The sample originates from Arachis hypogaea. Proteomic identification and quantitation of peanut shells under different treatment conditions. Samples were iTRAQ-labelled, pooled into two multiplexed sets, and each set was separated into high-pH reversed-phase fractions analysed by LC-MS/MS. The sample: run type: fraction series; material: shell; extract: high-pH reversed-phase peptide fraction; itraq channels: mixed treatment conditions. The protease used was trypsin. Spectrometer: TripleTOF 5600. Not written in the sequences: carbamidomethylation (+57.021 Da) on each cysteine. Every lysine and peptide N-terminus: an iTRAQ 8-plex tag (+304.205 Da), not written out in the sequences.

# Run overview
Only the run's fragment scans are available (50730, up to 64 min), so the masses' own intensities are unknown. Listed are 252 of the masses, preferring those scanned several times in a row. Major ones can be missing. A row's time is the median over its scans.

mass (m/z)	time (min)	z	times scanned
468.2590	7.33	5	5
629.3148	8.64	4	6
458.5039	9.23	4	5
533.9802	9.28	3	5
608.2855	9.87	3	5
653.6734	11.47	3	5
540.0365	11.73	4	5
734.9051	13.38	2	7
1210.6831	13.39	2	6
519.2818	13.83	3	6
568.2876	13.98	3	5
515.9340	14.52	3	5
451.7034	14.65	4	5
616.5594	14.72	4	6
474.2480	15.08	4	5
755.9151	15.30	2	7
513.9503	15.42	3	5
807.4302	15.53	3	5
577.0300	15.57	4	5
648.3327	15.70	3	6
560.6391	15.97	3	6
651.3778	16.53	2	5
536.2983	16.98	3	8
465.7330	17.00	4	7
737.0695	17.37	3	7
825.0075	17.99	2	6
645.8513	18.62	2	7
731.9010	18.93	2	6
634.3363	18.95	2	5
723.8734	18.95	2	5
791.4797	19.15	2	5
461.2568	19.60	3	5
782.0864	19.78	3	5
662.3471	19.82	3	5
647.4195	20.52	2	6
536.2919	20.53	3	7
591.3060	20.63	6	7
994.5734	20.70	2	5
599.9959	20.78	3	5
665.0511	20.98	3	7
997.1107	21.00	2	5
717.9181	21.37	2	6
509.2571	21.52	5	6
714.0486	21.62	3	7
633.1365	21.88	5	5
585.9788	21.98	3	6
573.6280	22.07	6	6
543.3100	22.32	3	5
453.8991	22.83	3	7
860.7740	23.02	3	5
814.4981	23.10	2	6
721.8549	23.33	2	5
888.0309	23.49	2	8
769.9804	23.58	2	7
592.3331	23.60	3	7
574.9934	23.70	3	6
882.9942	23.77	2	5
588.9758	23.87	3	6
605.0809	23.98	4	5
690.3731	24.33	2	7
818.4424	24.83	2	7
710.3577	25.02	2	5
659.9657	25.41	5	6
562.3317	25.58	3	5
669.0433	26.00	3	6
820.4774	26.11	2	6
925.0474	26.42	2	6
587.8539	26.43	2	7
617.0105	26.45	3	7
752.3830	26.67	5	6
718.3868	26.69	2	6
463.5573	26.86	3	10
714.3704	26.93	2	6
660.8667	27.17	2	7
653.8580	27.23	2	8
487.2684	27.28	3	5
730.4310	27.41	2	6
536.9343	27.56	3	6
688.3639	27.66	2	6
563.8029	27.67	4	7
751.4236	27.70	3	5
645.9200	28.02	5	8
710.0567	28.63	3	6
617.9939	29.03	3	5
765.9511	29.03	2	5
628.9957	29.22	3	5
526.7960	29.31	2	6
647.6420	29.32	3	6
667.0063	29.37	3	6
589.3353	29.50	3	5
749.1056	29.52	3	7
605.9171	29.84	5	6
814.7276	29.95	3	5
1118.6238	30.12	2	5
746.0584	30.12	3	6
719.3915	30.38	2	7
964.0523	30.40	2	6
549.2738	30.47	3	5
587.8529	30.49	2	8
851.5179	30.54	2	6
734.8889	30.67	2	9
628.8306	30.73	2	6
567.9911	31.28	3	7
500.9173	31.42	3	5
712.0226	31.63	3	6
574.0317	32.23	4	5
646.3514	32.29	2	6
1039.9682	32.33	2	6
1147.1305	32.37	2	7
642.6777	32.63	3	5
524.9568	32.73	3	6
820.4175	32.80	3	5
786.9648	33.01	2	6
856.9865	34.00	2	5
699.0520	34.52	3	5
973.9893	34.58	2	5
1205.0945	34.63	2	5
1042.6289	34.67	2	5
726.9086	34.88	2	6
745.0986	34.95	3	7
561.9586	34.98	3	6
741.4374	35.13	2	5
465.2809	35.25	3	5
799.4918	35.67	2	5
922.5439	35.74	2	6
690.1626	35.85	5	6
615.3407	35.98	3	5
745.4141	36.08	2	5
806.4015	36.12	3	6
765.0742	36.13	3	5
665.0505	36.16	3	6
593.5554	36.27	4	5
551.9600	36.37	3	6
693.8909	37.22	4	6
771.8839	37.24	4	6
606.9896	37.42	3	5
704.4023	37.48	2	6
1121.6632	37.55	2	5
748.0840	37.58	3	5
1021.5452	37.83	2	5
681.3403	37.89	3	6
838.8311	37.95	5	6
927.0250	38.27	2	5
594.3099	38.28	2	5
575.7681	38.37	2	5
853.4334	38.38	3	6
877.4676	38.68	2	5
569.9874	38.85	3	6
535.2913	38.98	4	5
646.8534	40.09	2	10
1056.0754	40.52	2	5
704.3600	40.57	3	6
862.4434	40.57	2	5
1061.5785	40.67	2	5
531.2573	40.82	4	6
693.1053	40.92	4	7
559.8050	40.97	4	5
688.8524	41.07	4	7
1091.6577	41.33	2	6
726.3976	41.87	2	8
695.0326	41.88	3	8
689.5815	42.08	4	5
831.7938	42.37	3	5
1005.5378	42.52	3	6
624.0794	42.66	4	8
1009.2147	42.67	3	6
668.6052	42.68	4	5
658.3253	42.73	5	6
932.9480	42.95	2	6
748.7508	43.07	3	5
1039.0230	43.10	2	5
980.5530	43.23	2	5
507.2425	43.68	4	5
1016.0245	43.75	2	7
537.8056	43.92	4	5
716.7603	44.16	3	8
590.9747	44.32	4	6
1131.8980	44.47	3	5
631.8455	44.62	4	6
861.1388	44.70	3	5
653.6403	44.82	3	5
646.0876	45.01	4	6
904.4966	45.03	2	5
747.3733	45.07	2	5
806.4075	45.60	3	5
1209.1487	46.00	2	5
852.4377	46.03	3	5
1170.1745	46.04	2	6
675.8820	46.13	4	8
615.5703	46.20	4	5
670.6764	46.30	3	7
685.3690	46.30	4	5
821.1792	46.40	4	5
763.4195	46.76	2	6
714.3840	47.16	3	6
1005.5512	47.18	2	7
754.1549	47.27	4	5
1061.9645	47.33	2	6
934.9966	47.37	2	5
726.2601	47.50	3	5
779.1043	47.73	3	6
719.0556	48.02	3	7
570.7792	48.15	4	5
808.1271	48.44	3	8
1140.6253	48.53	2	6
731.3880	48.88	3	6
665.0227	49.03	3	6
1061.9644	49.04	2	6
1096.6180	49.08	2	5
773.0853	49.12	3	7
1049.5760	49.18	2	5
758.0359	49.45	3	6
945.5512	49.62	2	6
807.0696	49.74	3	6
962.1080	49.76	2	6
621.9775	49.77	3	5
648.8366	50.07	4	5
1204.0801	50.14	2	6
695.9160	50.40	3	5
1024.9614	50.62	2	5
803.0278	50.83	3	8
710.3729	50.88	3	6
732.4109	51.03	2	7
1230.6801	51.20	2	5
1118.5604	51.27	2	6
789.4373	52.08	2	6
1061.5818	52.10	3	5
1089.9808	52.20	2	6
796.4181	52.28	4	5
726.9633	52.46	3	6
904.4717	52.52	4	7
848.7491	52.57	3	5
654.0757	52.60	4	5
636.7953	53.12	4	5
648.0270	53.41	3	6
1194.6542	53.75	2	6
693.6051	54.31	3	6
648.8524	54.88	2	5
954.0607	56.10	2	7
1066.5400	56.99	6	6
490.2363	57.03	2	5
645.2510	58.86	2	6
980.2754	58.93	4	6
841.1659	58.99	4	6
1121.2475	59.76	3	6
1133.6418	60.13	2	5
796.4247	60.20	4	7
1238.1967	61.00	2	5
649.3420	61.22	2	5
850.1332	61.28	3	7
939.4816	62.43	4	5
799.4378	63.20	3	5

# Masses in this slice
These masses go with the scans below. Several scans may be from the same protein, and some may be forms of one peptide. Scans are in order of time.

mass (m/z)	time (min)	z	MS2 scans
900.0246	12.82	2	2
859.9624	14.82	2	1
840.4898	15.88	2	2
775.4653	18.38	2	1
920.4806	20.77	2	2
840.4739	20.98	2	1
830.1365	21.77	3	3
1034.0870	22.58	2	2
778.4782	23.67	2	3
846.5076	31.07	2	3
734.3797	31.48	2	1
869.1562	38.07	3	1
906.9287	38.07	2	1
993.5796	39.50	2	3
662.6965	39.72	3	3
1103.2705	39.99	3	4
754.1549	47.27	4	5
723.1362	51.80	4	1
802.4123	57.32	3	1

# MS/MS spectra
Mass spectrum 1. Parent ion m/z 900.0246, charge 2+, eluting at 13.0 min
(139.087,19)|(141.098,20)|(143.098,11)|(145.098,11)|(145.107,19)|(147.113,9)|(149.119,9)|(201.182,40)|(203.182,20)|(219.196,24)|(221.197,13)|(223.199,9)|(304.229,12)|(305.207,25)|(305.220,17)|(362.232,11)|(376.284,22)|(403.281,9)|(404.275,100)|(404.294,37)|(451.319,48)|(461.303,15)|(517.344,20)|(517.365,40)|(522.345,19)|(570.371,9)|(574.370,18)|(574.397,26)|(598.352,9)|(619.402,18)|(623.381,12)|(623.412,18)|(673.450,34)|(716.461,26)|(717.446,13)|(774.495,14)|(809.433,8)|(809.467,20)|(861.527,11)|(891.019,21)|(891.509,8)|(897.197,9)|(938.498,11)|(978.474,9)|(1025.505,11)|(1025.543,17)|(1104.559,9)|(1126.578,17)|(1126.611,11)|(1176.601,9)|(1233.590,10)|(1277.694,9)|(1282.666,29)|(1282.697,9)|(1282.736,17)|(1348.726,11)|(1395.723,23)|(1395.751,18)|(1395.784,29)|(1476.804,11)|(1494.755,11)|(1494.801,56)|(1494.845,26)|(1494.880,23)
What each peak is: 451.319 = y1 | 623.412 = y3 | 809.467 = y5 | 938.498 = y6 | 1025.543 = y7 | 1126.578 = y8 | 1282.666 = y10 | 1395.751 = y11 | 404.275 = b1 | 517.365 = b2 | 574.397 = b3 | 673.450 = b4 | 774.495 = b5 | 861.527 = b6 | 1277.694 = b10 | 1348.726 = b11 | 376.284 = a1 | 891.019 = precursor-18^2+ | 891.509 = precursor-17^2+
Sequences that fit:
* VIGVTSEGETAK, 99%

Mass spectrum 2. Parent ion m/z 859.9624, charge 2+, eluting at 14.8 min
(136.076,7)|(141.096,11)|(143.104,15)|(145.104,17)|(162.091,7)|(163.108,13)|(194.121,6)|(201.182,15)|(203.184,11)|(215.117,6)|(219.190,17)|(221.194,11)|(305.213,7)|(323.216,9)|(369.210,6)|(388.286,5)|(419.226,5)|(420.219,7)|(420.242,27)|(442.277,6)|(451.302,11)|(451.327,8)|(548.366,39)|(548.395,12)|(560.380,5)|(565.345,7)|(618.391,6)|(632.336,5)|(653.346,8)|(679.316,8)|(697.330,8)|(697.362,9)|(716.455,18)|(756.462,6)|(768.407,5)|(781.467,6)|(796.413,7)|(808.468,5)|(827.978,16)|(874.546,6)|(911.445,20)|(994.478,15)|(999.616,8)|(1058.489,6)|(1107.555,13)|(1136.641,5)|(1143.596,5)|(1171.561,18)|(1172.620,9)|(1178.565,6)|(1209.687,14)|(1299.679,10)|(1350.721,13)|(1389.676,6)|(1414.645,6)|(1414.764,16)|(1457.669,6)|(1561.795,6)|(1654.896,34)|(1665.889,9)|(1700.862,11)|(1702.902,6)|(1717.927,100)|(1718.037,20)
What each peak is: 451.327 = y1 | 548.366 = y2 | 1136.641 = y7 | 1299.679 = y8 | 420.242 = b1 | 796.413 = b4 | 911.445 = b5 | 1058.489 = b6 | 1171.561 = b7 | 994.478 = b6-64 | 136.076 = immonium Y | 305.213 = tag ion
Sequences that fit:
* DYNVDM[+15.9949]IPK, 99%

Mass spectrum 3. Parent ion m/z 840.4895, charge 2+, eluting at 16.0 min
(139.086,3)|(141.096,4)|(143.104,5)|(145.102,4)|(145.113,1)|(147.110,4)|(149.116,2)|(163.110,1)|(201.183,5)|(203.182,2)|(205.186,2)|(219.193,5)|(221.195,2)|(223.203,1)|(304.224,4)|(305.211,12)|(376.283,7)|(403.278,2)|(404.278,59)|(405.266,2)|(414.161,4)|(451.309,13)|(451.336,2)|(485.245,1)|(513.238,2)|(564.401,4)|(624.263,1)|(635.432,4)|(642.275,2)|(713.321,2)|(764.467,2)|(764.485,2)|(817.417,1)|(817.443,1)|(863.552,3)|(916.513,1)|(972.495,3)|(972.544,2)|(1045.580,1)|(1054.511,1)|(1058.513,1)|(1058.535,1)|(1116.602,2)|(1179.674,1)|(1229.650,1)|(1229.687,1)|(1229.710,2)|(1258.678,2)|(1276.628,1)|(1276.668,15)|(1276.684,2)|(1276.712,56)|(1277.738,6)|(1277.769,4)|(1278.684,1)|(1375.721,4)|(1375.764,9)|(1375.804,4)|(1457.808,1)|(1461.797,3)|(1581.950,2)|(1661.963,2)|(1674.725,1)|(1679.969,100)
What each peak is: 564.401 = y2 | 635.432 = y3 | 764.485 = y4 | 863.552 = y5 | 1179.674 = y8 | 1276.712 = y9 | 404.278 = b1 | 817.443 = b5 | 916.513 = b6 | 1116.602 = b8 | 1229.650 = b9 | 1258.678 = y9-18 | 376.283 = a1 | 414.161 = int. PSND | 642.275 = int. PSNDVE
Sequences that fit:
* VPSNDVEALK, 99%

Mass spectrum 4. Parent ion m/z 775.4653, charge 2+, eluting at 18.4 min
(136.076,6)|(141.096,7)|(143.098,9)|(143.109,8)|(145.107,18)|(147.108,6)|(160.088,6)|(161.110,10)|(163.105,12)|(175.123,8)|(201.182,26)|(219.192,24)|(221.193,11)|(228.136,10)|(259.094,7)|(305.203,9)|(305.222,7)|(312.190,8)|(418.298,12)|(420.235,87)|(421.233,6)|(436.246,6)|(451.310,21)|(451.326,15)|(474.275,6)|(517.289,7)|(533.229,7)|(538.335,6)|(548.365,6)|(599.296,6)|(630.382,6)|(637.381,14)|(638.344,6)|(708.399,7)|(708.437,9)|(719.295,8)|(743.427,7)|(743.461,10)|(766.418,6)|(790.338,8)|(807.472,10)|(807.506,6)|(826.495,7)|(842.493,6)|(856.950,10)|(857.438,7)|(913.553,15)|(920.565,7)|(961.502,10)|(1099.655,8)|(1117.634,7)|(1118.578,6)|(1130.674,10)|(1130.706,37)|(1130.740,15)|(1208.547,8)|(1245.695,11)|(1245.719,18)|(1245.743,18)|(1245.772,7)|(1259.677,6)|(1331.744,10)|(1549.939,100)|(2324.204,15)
What each peak is: 451.326 = y1 | 637.381 = y3 | 807.472 = y5 | 920.565 = y6 | 1130.706 = y8 | 420.235 = b1 | 517.289 = b2 | 630.382 = b3 | 743.461 = b4 | 913.553 = b6 | 1549.939 = precursor
Sequences that fit:
* DPLLVAGEK, 99%

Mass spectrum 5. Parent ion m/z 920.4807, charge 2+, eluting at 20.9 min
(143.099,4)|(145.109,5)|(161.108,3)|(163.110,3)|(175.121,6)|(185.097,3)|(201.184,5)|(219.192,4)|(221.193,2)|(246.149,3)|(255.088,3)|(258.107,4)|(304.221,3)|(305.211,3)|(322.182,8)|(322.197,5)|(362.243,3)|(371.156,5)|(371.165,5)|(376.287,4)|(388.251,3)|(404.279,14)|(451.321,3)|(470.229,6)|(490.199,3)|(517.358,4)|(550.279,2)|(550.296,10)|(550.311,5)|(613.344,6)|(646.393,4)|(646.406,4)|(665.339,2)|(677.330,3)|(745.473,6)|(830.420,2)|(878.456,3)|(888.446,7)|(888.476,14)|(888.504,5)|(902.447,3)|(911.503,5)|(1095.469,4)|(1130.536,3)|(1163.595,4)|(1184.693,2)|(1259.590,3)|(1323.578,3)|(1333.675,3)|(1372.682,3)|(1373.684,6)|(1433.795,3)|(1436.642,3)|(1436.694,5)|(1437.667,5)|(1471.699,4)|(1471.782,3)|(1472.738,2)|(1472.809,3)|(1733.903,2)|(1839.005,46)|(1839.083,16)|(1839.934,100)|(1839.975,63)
What each peak is: 175.121 = y1 | 677.330 = y6 | 1095.469 = y10 | 1323.578 = y12 | 1436.694 = y13 | 404.279 = b1 | 517.358 = b2 | 646.406 = b3 | 745.473 = b4 | 1163.595 = b8 | 490.199 = y4-17 | 613.344 = y6-64 | 1130.536 = y11-64 | 376.287 = a1 | 888.476 = precursor-64^2+ | 1839.934 = precursor | 305.211 = tag ion
Sequences that fit:
* VLEVSSEDAVNM[+15.9949]AR, 90%

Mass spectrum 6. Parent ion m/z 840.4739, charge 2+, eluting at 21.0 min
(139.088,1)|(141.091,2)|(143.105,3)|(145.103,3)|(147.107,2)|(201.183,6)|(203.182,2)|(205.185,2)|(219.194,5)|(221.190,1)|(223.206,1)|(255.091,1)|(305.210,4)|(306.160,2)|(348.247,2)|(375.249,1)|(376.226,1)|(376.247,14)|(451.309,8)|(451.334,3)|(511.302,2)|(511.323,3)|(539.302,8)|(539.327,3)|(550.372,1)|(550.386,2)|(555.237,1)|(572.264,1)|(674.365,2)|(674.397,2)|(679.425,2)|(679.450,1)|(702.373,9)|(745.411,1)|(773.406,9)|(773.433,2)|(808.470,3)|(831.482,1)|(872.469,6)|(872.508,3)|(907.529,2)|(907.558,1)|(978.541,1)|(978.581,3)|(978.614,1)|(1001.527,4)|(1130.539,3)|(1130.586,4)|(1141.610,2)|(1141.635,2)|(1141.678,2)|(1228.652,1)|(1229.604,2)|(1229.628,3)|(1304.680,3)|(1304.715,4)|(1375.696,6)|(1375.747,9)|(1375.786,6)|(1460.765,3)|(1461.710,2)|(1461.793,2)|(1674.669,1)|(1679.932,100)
What each peak is: 550.386 = y2 | 679.425 = y3 | 808.470 = y4 | 907.529 = y5 | 978.581 = y6 | 1141.635 = y7 | 1304.715 = y8 | 376.247 = b1 | 702.373 = b3 | 773.406 = b4 | 872.469 = b5 | 1001.527 = b6 | 1130.586 = b7 | 1229.628 = b8 | 511.323 = a2 | 745.411 = a4 | 831.482 = precursor-18^2+ | 1679.932 = precursor | 305.210 = tag ion
Sequences that fit:
* AYYAVEEVK, 99%

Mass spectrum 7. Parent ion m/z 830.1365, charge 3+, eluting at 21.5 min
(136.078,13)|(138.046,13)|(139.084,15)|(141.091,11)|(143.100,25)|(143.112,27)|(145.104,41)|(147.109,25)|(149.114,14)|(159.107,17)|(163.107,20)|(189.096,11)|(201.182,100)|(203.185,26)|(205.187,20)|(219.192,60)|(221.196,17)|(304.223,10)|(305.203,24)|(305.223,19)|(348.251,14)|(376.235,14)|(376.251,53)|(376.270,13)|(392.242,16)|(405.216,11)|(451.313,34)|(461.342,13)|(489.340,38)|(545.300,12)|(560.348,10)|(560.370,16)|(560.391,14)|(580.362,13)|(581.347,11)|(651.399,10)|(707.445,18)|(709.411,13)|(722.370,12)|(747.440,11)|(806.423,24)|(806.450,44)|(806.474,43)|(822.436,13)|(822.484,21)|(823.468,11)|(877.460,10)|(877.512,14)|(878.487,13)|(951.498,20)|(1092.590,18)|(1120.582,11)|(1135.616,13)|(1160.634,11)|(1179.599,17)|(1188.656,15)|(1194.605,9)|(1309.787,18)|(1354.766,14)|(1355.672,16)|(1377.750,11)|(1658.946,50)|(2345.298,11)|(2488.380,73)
What each peak is: 451.313 = y1 | 580.362 = y2 | 709.411 = y3 | 806.450 = y4 | 1309.787 = y6 | 376.251 = b1 | 489.340 = b2 | 560.370 = b3 | 707.445 = b4 | 951.498 = b6 | 1179.599 = b8 | 806.474 = b9^2+ | 348.251 = a1 | 461.342 = a2
Sequences that fit:
* AIAFDEIDKAPEEK, 99%

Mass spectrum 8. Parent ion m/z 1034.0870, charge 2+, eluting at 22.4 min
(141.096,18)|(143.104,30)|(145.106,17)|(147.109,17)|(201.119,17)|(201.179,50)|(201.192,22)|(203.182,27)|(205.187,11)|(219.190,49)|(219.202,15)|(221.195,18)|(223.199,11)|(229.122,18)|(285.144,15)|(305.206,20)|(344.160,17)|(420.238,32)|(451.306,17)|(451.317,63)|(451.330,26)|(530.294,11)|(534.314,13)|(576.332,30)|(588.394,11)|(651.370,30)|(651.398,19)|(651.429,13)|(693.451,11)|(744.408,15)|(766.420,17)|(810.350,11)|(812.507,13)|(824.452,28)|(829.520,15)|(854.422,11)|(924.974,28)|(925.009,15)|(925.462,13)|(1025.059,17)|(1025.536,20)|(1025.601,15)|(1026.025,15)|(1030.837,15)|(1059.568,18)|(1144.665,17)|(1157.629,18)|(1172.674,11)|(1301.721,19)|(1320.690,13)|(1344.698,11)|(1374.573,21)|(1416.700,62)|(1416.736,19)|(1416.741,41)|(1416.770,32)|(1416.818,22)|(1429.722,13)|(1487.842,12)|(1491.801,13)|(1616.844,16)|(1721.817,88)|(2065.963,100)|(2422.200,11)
What each peak is: 451.317 = y1 | 651.398 = y3 | 766.420 = y4 | 1491.801 = y11 | 824.452 = y12^2+ | 420.238 = b1 | 576.332 = b2 | 530.294 = b7^2+ | 1172.674 = b8 | 1301.721 = b9 | 651.370 = b9^2+ | 1416.741 = b10 | 744.408 = b11^2+ | 1616.844 = b12 | 1025.059 = precursor-18^2+
Sequences that fit:
* DRPALAMIEDAEK, 99%

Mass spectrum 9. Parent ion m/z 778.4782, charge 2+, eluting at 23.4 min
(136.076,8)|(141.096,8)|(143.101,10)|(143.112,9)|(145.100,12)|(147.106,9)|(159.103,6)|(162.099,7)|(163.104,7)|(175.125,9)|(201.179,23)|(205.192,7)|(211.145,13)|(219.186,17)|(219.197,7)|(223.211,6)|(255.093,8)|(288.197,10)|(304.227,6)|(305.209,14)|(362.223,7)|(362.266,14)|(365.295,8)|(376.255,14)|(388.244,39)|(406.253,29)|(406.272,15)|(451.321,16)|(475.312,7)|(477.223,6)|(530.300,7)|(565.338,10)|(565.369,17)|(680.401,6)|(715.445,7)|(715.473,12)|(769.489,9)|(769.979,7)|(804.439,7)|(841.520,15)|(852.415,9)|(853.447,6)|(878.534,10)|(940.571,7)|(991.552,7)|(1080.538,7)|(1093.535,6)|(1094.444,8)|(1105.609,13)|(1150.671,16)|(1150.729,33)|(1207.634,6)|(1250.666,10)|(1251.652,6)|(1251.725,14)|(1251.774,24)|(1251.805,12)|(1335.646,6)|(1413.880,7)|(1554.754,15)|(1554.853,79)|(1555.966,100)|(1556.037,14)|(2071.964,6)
What each peak is: 451.321 = y1 | 565.369 = y2 | 841.520 = y4 | 940.571 = y5 | 1150.729 = y7 | 406.253 = b1 | 715.473 = b4 | 878.534 = b5 | 475.312 = a2 | 769.489 = precursor-18^2+ | 769.979 = precursor-17^2+ | 136.076 = immonium Y
Sequences that fit:
* TPLVYLNK, 99%

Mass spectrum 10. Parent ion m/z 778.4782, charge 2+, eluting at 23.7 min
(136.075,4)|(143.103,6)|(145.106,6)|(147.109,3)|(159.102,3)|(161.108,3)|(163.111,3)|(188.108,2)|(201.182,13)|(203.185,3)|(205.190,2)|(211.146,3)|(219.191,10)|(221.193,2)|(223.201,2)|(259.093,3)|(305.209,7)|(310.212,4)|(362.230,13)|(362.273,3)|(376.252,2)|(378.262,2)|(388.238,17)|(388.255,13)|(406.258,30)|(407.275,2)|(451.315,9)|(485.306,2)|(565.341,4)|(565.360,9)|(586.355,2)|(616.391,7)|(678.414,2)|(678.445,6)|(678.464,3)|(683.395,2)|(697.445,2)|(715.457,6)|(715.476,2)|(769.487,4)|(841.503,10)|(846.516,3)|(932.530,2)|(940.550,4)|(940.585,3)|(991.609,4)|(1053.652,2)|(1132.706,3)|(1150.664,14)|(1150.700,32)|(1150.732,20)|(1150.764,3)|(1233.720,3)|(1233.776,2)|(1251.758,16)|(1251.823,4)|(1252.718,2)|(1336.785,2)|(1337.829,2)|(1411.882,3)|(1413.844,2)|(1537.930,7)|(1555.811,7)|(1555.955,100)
The same precursor as scan 9 and at about the same time. Shared peaks include that scan's b1, b4, y1, y2, y4 and y5.
What each peak is: 451.315 = y1 | 565.360 = y2 | 678.445 = y3 | 841.503 = y4 | 940.585 = y5 | 1053.652 = y6 | 1150.700 = y7 | 406.258 = b1 | 616.391 = b3 | 715.457 = b4 | 991.609 = b6 | 485.306 = b2-18 | 697.445 = b4-18 | 378.262 = a1 | 769.487 = precursor-18^2+ | 1555.955 = precursor | 310.212 = int. PLV | 586.355 = int. PLVYL | 136.075 = immonium Y | 305.209 = tag ion
Sequences that fit:
* TPLVYLNK, 99%

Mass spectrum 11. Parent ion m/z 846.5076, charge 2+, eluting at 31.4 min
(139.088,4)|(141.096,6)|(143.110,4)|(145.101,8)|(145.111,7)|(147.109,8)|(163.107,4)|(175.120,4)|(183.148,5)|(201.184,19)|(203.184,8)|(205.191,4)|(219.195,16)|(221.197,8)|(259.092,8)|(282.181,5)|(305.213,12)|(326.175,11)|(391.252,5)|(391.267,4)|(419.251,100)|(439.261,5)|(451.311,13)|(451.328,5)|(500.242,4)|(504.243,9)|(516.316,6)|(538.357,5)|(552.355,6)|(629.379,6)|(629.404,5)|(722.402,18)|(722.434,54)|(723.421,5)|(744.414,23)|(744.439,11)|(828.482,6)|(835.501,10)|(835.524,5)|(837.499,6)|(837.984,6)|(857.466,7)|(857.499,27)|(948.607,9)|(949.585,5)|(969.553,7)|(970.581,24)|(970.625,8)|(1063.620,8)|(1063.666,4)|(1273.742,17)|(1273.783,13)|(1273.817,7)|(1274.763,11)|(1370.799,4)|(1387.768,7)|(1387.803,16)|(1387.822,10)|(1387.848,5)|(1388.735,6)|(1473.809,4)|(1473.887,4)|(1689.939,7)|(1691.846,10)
What each peak is: 451.311 = y1 | 538.357 = y2 | 722.434 = y4 | 835.524 = y5 | 948.607 = y6 | 1063.620 = y7 | 1273.783 = y9 | 419.251 = b1 | 516.316 = b2 | 629.404 = b3 | 744.414 = b4 | 857.499 = b5 | 970.581 = b6 | 391.267 = a1 | 837.499 = precursor-18^2+ | 837.984 = precursor-17^2+ | 305.213 = tag ion
Sequences that fit:
* NPLDLLPSSK, 99%

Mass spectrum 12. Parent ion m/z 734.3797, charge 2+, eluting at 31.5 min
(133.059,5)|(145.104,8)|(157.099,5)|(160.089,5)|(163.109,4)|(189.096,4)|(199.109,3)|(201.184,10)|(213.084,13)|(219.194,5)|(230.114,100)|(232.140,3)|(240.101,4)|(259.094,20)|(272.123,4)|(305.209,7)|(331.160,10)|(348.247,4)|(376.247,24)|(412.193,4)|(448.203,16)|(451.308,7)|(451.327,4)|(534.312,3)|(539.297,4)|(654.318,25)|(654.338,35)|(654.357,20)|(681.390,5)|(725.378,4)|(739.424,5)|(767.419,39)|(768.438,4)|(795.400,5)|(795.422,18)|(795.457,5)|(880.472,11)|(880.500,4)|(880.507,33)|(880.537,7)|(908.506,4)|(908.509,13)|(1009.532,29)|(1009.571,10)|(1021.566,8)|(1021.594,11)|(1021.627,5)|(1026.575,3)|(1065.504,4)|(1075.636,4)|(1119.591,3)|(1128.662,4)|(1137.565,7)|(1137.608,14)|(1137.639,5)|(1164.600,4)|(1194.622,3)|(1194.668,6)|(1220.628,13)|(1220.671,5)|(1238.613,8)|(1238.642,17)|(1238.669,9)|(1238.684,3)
What each peak is: 133.059 = y1 | 230.114 = y2 | 331.160 = y3 | 376.247 = b1 | 654.338 = b3 | 767.419 = b4 | 880.507 = b5 | 1009.532 = b6 | 1137.608 = b7 | 1238.669 = b8 | 213.084 = y2-17 | 1119.591 = b7-18 | 1220.628 = b8-18 | 739.424 = a4 | 725.378 = precursor-18^2+ | 199.109 = int. TP
Sequences that fit:
* AYDLLEQTPN, 99%

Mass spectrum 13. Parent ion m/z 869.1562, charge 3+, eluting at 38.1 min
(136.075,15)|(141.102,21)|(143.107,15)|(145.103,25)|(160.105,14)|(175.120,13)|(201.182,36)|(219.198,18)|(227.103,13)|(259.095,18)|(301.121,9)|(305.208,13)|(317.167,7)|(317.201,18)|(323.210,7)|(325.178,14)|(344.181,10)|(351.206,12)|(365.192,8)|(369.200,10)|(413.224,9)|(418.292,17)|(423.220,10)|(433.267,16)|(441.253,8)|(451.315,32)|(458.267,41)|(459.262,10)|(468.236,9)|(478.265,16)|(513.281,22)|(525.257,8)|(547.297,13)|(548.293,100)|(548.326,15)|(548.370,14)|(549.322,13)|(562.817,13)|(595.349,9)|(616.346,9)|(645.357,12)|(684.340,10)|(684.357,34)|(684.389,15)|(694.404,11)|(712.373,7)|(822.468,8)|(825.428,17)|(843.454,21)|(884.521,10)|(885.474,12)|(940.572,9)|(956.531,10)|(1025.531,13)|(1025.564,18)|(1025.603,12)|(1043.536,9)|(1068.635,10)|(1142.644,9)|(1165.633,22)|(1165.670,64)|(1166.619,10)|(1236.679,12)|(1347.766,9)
What each peak is: 175.120 = y1 | 458.267 = y4 | 684.357 = y6 | 1165.670 = y11 | 1236.679 = y12 | 433.267 = b1 | 548.293 = b2 | 645.357 = b3 | 843.454 = b5 | 956.531 = b6 | 1142.644 = b8 | 441.253 = y4-17 | 825.428 = b5-18 | 1025.564 = b7-18 | 423.220 = int. PEPV | 305.208 = tag ion
Sequences that fit:
* QDPPTLSVVQAPALSLPEPVSR, 99%

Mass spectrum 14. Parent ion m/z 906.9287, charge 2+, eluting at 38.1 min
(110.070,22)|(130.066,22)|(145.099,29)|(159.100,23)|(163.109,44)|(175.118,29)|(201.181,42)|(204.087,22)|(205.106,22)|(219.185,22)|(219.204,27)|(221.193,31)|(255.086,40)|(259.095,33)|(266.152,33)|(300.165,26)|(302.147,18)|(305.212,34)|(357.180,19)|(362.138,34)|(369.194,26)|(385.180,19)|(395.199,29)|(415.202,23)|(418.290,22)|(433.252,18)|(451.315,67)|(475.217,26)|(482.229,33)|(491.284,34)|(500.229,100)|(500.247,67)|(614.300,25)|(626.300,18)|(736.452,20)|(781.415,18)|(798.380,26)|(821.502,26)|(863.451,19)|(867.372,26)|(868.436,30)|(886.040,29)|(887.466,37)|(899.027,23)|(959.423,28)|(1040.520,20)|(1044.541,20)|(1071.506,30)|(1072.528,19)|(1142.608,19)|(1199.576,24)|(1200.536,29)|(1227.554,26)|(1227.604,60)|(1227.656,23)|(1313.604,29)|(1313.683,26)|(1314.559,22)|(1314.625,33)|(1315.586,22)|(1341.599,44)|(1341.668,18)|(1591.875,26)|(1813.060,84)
What each peak is: 500.229 = y5 | 491.284 = b1 | 798.380 = b3 | 1071.506 = b5 | 1199.576 = b6 | 1313.604 = b7 | 482.229 = y5-18 | 305.212 = tag ion
Sequences that fit:
* WFCCIQNPPAES, 90%

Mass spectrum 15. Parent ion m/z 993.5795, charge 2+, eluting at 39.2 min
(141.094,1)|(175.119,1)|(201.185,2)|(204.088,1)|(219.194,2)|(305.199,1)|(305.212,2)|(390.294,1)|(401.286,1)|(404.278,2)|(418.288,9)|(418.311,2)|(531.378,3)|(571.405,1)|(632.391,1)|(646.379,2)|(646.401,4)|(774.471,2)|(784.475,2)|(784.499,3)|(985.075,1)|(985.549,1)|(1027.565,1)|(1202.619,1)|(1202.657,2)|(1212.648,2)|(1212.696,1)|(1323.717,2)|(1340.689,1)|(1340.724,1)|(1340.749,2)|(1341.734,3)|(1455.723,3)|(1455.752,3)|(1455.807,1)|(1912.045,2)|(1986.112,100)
What each peak is: 175.119 = y1 | 401.286 = y3 | 784.499 = y7 | 1212.648 = y12 | 1340.724 = y13 | 1455.752 = y14 | 531.378 = b2 | 646.401 = b3 | 774.471 = b4 | 1202.619 = b9 | 1323.717 = y13-17 | 390.294 = a1 | 1986.112 = precursor | 305.212 = tag ion
Sequences that fit:
* ILDQGQAGDNVGLLLR, 90%

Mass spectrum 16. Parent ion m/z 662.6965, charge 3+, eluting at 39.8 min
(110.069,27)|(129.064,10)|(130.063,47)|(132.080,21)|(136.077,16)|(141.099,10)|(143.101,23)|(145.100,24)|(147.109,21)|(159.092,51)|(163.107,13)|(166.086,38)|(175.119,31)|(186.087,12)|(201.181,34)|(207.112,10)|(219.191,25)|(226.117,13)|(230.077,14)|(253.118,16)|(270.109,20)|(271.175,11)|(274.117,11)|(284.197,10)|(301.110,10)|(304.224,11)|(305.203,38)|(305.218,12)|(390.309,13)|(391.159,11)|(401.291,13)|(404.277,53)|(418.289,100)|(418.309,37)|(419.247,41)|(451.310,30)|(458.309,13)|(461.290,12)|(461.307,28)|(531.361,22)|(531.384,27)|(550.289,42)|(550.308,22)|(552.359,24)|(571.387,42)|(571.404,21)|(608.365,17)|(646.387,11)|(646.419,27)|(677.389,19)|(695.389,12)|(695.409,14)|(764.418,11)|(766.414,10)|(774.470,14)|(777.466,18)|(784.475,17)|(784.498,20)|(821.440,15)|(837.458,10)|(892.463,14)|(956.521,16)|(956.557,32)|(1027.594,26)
The same neutral mass as scan 15, in a different charge state. The peaks in common include that scan's b2, b4, y1, y3 and y7.
What each peak is: 175.119 = y1 | 401.291 = y3 | 571.387 = y5 | 784.498 = y7 | 956.557 = y9 | 1027.594 = y10 | 418.289 = b1 | 531.384 = b2 | 646.419 = b3 | 774.470 = b4 | 271.175 = y2-17 | 390.309 = a1 | 284.197 = int. GLL
Sequences that fit:
* ILDQGQAGDNVGLLLR, 99%

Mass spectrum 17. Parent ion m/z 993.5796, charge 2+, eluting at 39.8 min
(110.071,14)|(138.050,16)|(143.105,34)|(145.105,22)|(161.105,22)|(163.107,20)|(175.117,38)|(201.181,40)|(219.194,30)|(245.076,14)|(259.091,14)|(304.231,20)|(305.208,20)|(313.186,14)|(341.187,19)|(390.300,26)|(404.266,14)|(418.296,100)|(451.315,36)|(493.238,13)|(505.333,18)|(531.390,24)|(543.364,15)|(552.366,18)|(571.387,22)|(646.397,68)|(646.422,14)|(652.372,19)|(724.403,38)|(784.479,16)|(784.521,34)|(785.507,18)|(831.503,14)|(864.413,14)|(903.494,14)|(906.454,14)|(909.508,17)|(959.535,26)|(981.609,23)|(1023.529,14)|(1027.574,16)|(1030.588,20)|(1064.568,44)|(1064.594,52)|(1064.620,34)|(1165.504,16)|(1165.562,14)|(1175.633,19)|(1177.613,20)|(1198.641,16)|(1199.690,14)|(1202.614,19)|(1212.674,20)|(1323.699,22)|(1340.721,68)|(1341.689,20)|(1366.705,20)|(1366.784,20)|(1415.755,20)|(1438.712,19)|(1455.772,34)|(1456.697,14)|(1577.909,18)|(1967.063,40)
The same precursor as scan 15. Recurring here: scan 15's b2, b3, b9, y1, y12, y13 and y14.
What each peak is: 175.117 = y1 | 571.387 = y5 | 1027.574 = y10 | 1212.674 = y12 | 1340.721 = y13 | 1455.772 = y14 | 418.296 = b1 | 531.390 = b2 | 646.397 = b3 | 831.503 = b5 | 959.535 = b6 | 1030.588 = b7 | 1202.614 = b9 | 1415.755 = b11 | 1323.699 = y13-17 | 1438.712 = y14-17 | 390.300 = a1
Sequences that fit:
* ILDQGQAGDNVGLLLR, 99%

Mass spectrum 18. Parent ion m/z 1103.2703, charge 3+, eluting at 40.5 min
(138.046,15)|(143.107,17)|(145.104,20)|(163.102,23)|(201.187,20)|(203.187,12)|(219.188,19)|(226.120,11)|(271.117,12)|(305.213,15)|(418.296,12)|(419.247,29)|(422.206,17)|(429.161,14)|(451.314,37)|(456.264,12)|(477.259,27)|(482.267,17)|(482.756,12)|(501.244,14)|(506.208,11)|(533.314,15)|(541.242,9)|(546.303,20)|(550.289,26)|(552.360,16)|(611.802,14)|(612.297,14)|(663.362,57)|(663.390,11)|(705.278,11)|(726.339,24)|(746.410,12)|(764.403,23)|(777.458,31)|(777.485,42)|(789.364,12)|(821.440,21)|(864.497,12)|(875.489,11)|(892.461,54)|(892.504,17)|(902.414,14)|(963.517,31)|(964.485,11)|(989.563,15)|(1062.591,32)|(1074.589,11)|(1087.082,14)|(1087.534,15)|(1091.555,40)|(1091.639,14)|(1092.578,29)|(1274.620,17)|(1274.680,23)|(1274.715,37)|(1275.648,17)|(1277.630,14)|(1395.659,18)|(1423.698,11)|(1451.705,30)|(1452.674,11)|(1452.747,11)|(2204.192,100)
What each peak is: 451.314 = y1 | 552.360 = y2 | 777.485 = y4 | 1062.591 = y7 | 1274.680 = y9 | 550.289 = b2 | 663.390 = b3 | 821.440 = b5 | 892.504 = b6 | 963.517 = b7 | 1451.705 = b12 | 746.410 = b4-18 | 1423.698 = a12 | 305.213 = tag ion
Sequences that fit:
* NMITGAAQMDGGILVVSAPDGPMPQTK, 90%

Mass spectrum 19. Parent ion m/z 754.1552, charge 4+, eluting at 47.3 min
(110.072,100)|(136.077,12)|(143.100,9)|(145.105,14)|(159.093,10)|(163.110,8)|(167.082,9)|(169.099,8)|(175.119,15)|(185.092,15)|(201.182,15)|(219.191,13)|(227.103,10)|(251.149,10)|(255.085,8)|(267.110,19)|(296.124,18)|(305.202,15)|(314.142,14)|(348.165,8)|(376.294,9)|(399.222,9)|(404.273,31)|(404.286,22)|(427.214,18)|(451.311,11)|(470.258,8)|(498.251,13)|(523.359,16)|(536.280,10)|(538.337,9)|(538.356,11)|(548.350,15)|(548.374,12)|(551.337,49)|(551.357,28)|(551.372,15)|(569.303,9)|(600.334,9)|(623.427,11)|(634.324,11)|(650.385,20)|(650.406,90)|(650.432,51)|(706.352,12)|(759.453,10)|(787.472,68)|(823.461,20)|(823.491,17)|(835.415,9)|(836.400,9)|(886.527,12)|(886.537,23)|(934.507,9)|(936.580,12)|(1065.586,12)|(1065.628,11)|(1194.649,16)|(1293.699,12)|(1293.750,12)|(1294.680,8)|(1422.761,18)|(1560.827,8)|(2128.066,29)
What each peak is: 175.119 = y1 | 538.337 = y4 | 823.491 = y7 | 936.580 = y8 | 1065.586 = y9 | 1194.649 = y10 | 1293.699 = y11 | 1422.761 = y12 | 2128.066 = y19 | 404.286 = b1 | 551.357 = b2 | 650.406 = b3 | 787.472 = b4 | 886.537 = b5 | 600.334 = b8^2+ | 523.359 = a2 | 167.082 = int. PS-18 | 185.092 = int. PS | 251.149 = int. HL | 399.222 = int. EIGV | 427.214 = int. PSEI | 498.251 = int. PSEIA | 110.072 = immonium H
Sequences that fit:
* VFVHVPSEIAAHEVEEIGVEHLLR, 99%

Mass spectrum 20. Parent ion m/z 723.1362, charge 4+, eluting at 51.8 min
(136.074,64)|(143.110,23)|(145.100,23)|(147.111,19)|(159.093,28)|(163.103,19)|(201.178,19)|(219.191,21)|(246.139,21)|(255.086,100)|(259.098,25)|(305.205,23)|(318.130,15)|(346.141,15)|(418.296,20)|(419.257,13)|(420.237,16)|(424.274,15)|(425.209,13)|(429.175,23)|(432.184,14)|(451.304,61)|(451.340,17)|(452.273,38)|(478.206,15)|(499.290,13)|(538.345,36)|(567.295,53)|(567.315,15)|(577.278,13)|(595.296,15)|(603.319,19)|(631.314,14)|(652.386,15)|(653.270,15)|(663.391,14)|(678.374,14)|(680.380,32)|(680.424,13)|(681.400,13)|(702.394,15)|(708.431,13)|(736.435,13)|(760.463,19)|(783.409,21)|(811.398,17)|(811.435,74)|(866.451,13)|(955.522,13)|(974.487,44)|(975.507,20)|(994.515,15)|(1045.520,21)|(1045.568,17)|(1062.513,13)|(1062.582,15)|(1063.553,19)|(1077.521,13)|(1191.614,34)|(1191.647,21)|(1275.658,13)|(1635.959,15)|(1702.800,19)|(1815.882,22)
What each peak is: none made
Sequences that fit: no confident match

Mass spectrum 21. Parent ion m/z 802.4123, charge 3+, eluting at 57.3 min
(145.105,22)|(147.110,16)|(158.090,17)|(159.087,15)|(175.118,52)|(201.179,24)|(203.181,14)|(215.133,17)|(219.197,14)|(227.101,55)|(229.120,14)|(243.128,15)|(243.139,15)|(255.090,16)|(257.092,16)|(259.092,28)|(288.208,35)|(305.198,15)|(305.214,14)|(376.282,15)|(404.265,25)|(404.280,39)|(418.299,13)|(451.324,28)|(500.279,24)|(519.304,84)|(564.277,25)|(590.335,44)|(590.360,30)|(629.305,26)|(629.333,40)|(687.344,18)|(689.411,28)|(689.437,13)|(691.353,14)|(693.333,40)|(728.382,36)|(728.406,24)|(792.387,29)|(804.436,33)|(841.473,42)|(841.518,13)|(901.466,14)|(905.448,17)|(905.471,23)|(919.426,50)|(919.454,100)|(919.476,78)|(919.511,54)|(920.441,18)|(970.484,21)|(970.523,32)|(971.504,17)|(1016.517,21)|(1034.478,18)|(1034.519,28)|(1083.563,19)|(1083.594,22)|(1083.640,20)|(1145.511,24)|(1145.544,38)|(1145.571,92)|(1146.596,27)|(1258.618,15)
What each peak is: 175.118 = y1 | 288.208 = y2 | 564.277 = y4 | 693.333 = y5 | 792.387 = y6 | 905.471 = y7 | 1034.519 = y8 | 404.280 = b1 | 519.304 = b2 | 590.335 = b3 | 689.411 = b4 | 804.436 = b5 | 919.476 = b6 | 1016.517 = b7 | 1145.571 = b8 | 158.090 = y1-17 | 500.279 = y4-64 | 841.473 = y7-64 | 970.523 = y8-64 | 1083.594 = y9-64 | 901.466 = b6-18 | 376.282 = a1 | 305.214 = tag ion
Sequences that fit:
* VDAVDDPELLELVEM[+15.9949]ELR, 99%

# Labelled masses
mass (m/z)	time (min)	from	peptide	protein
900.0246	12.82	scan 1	VIGVTSEGETAK	Guanosine nucleotide diphosphate dissociation inhibitor (A0A445DN92)
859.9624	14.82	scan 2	DYNVDM[+15.9949]IPK	Guanosine nucleotide diphosphate dissociation inhibitor (A0A445DN92)
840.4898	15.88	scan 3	VPSNDVEALK	Guanosine nucleotide diphosphate dissociation inhibitor (A0A445DN92)
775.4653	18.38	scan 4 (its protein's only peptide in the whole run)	DPLLVAGEK	Alpha/beta hydrolase fold-3 domain-containing protein (A0A444ZNF3) (rests on one peptide)
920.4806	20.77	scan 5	VLEVSSEDAVNM[+15.9949]AR	Cysteine synthase (A0A444ZMJ6)
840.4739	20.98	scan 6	AYYAVEEVK	MPN domain-containing protein (A0A445C5K9)
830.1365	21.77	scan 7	AIAFDEIDKAPEEK	Elongation factor Tu (A0A445CKV5)
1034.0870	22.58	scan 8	DRPALAMIEDAEK	Cysteine synthase (A0A444ZMJ6)
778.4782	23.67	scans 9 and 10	TPLVYLNK	Cysteine synthase (A0A444ZMJ6)
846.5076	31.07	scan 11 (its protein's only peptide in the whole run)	NPLDLLPSSK	Elongation factor 1-gamma (A0A445C169) (rests on one peptide)
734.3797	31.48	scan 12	AYDLLEQTPN	Cysteine synthase (A0A444ZMJ6)
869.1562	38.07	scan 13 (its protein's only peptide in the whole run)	QDPPTLSVVQAPALSLPEPVSR	Phosphoglycerate mutase family protein (A0A445DJA9) (rests on one peptide)
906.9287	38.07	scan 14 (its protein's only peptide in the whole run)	WFCCIQNPPAES	RIN4 pathogenic type III effector avirulence factor Avr cleavage site domain-containing protein (A0A444YFK1) (rests on one peptide)
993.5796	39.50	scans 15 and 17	ILDQGQAGDNVGLLLR	Elongation factor Tu (A0A445CKV5)
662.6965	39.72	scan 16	ILDQGQAGDNVGLLLR	Elongation factor Tu (A0A445CKV5)
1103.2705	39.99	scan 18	NMITGAAQMDGGILVVSAPDGPMPQTK	Elongation factor Tu (A0A445CKV5)
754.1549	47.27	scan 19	VFVHVPSEIAAHEVEEIGVEHLLR	MPN domain-containing protein (A0A445C5K9)
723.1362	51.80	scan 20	unknown	-
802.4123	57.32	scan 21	VDAVDDPELLELVEM[+15.9949]ELR	Elongation factor Tu (A0A445CKV5)

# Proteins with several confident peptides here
- Scans 1, 2 and 3: 3 peptides of Guanosine nucleotide diphosphate dissociation inhibitor (Ahy_A03g010704, A0A445DN92). These scans cover residues 83-91, 131-140 and 279-290 of its 463 residues.
- Scans 5, 8, 9, 10 and 12: 4 peptides of Cysteine synthase (Ahy_B04g072149, A0A444ZMJ6). These scans cover residues 71-78, 102-114, 187-196 and 302-315 of its 383 residues.
- Scans 6 and 19: 2 peptides of MPN domain-containing protein (Ahy_A07g031978, A0A445C5K9). These scans cover residues 207-215 and 225-248 of its 373 residues.
- Scans 7, 15, 16, 17, 18 and 21: 4 peptides of Elongation factor Tu (Ahy_A06g026563, A0A445CKV5). These scans cover residues 100-113, 147-173, 194-211 and 325-340 of its 454 residues.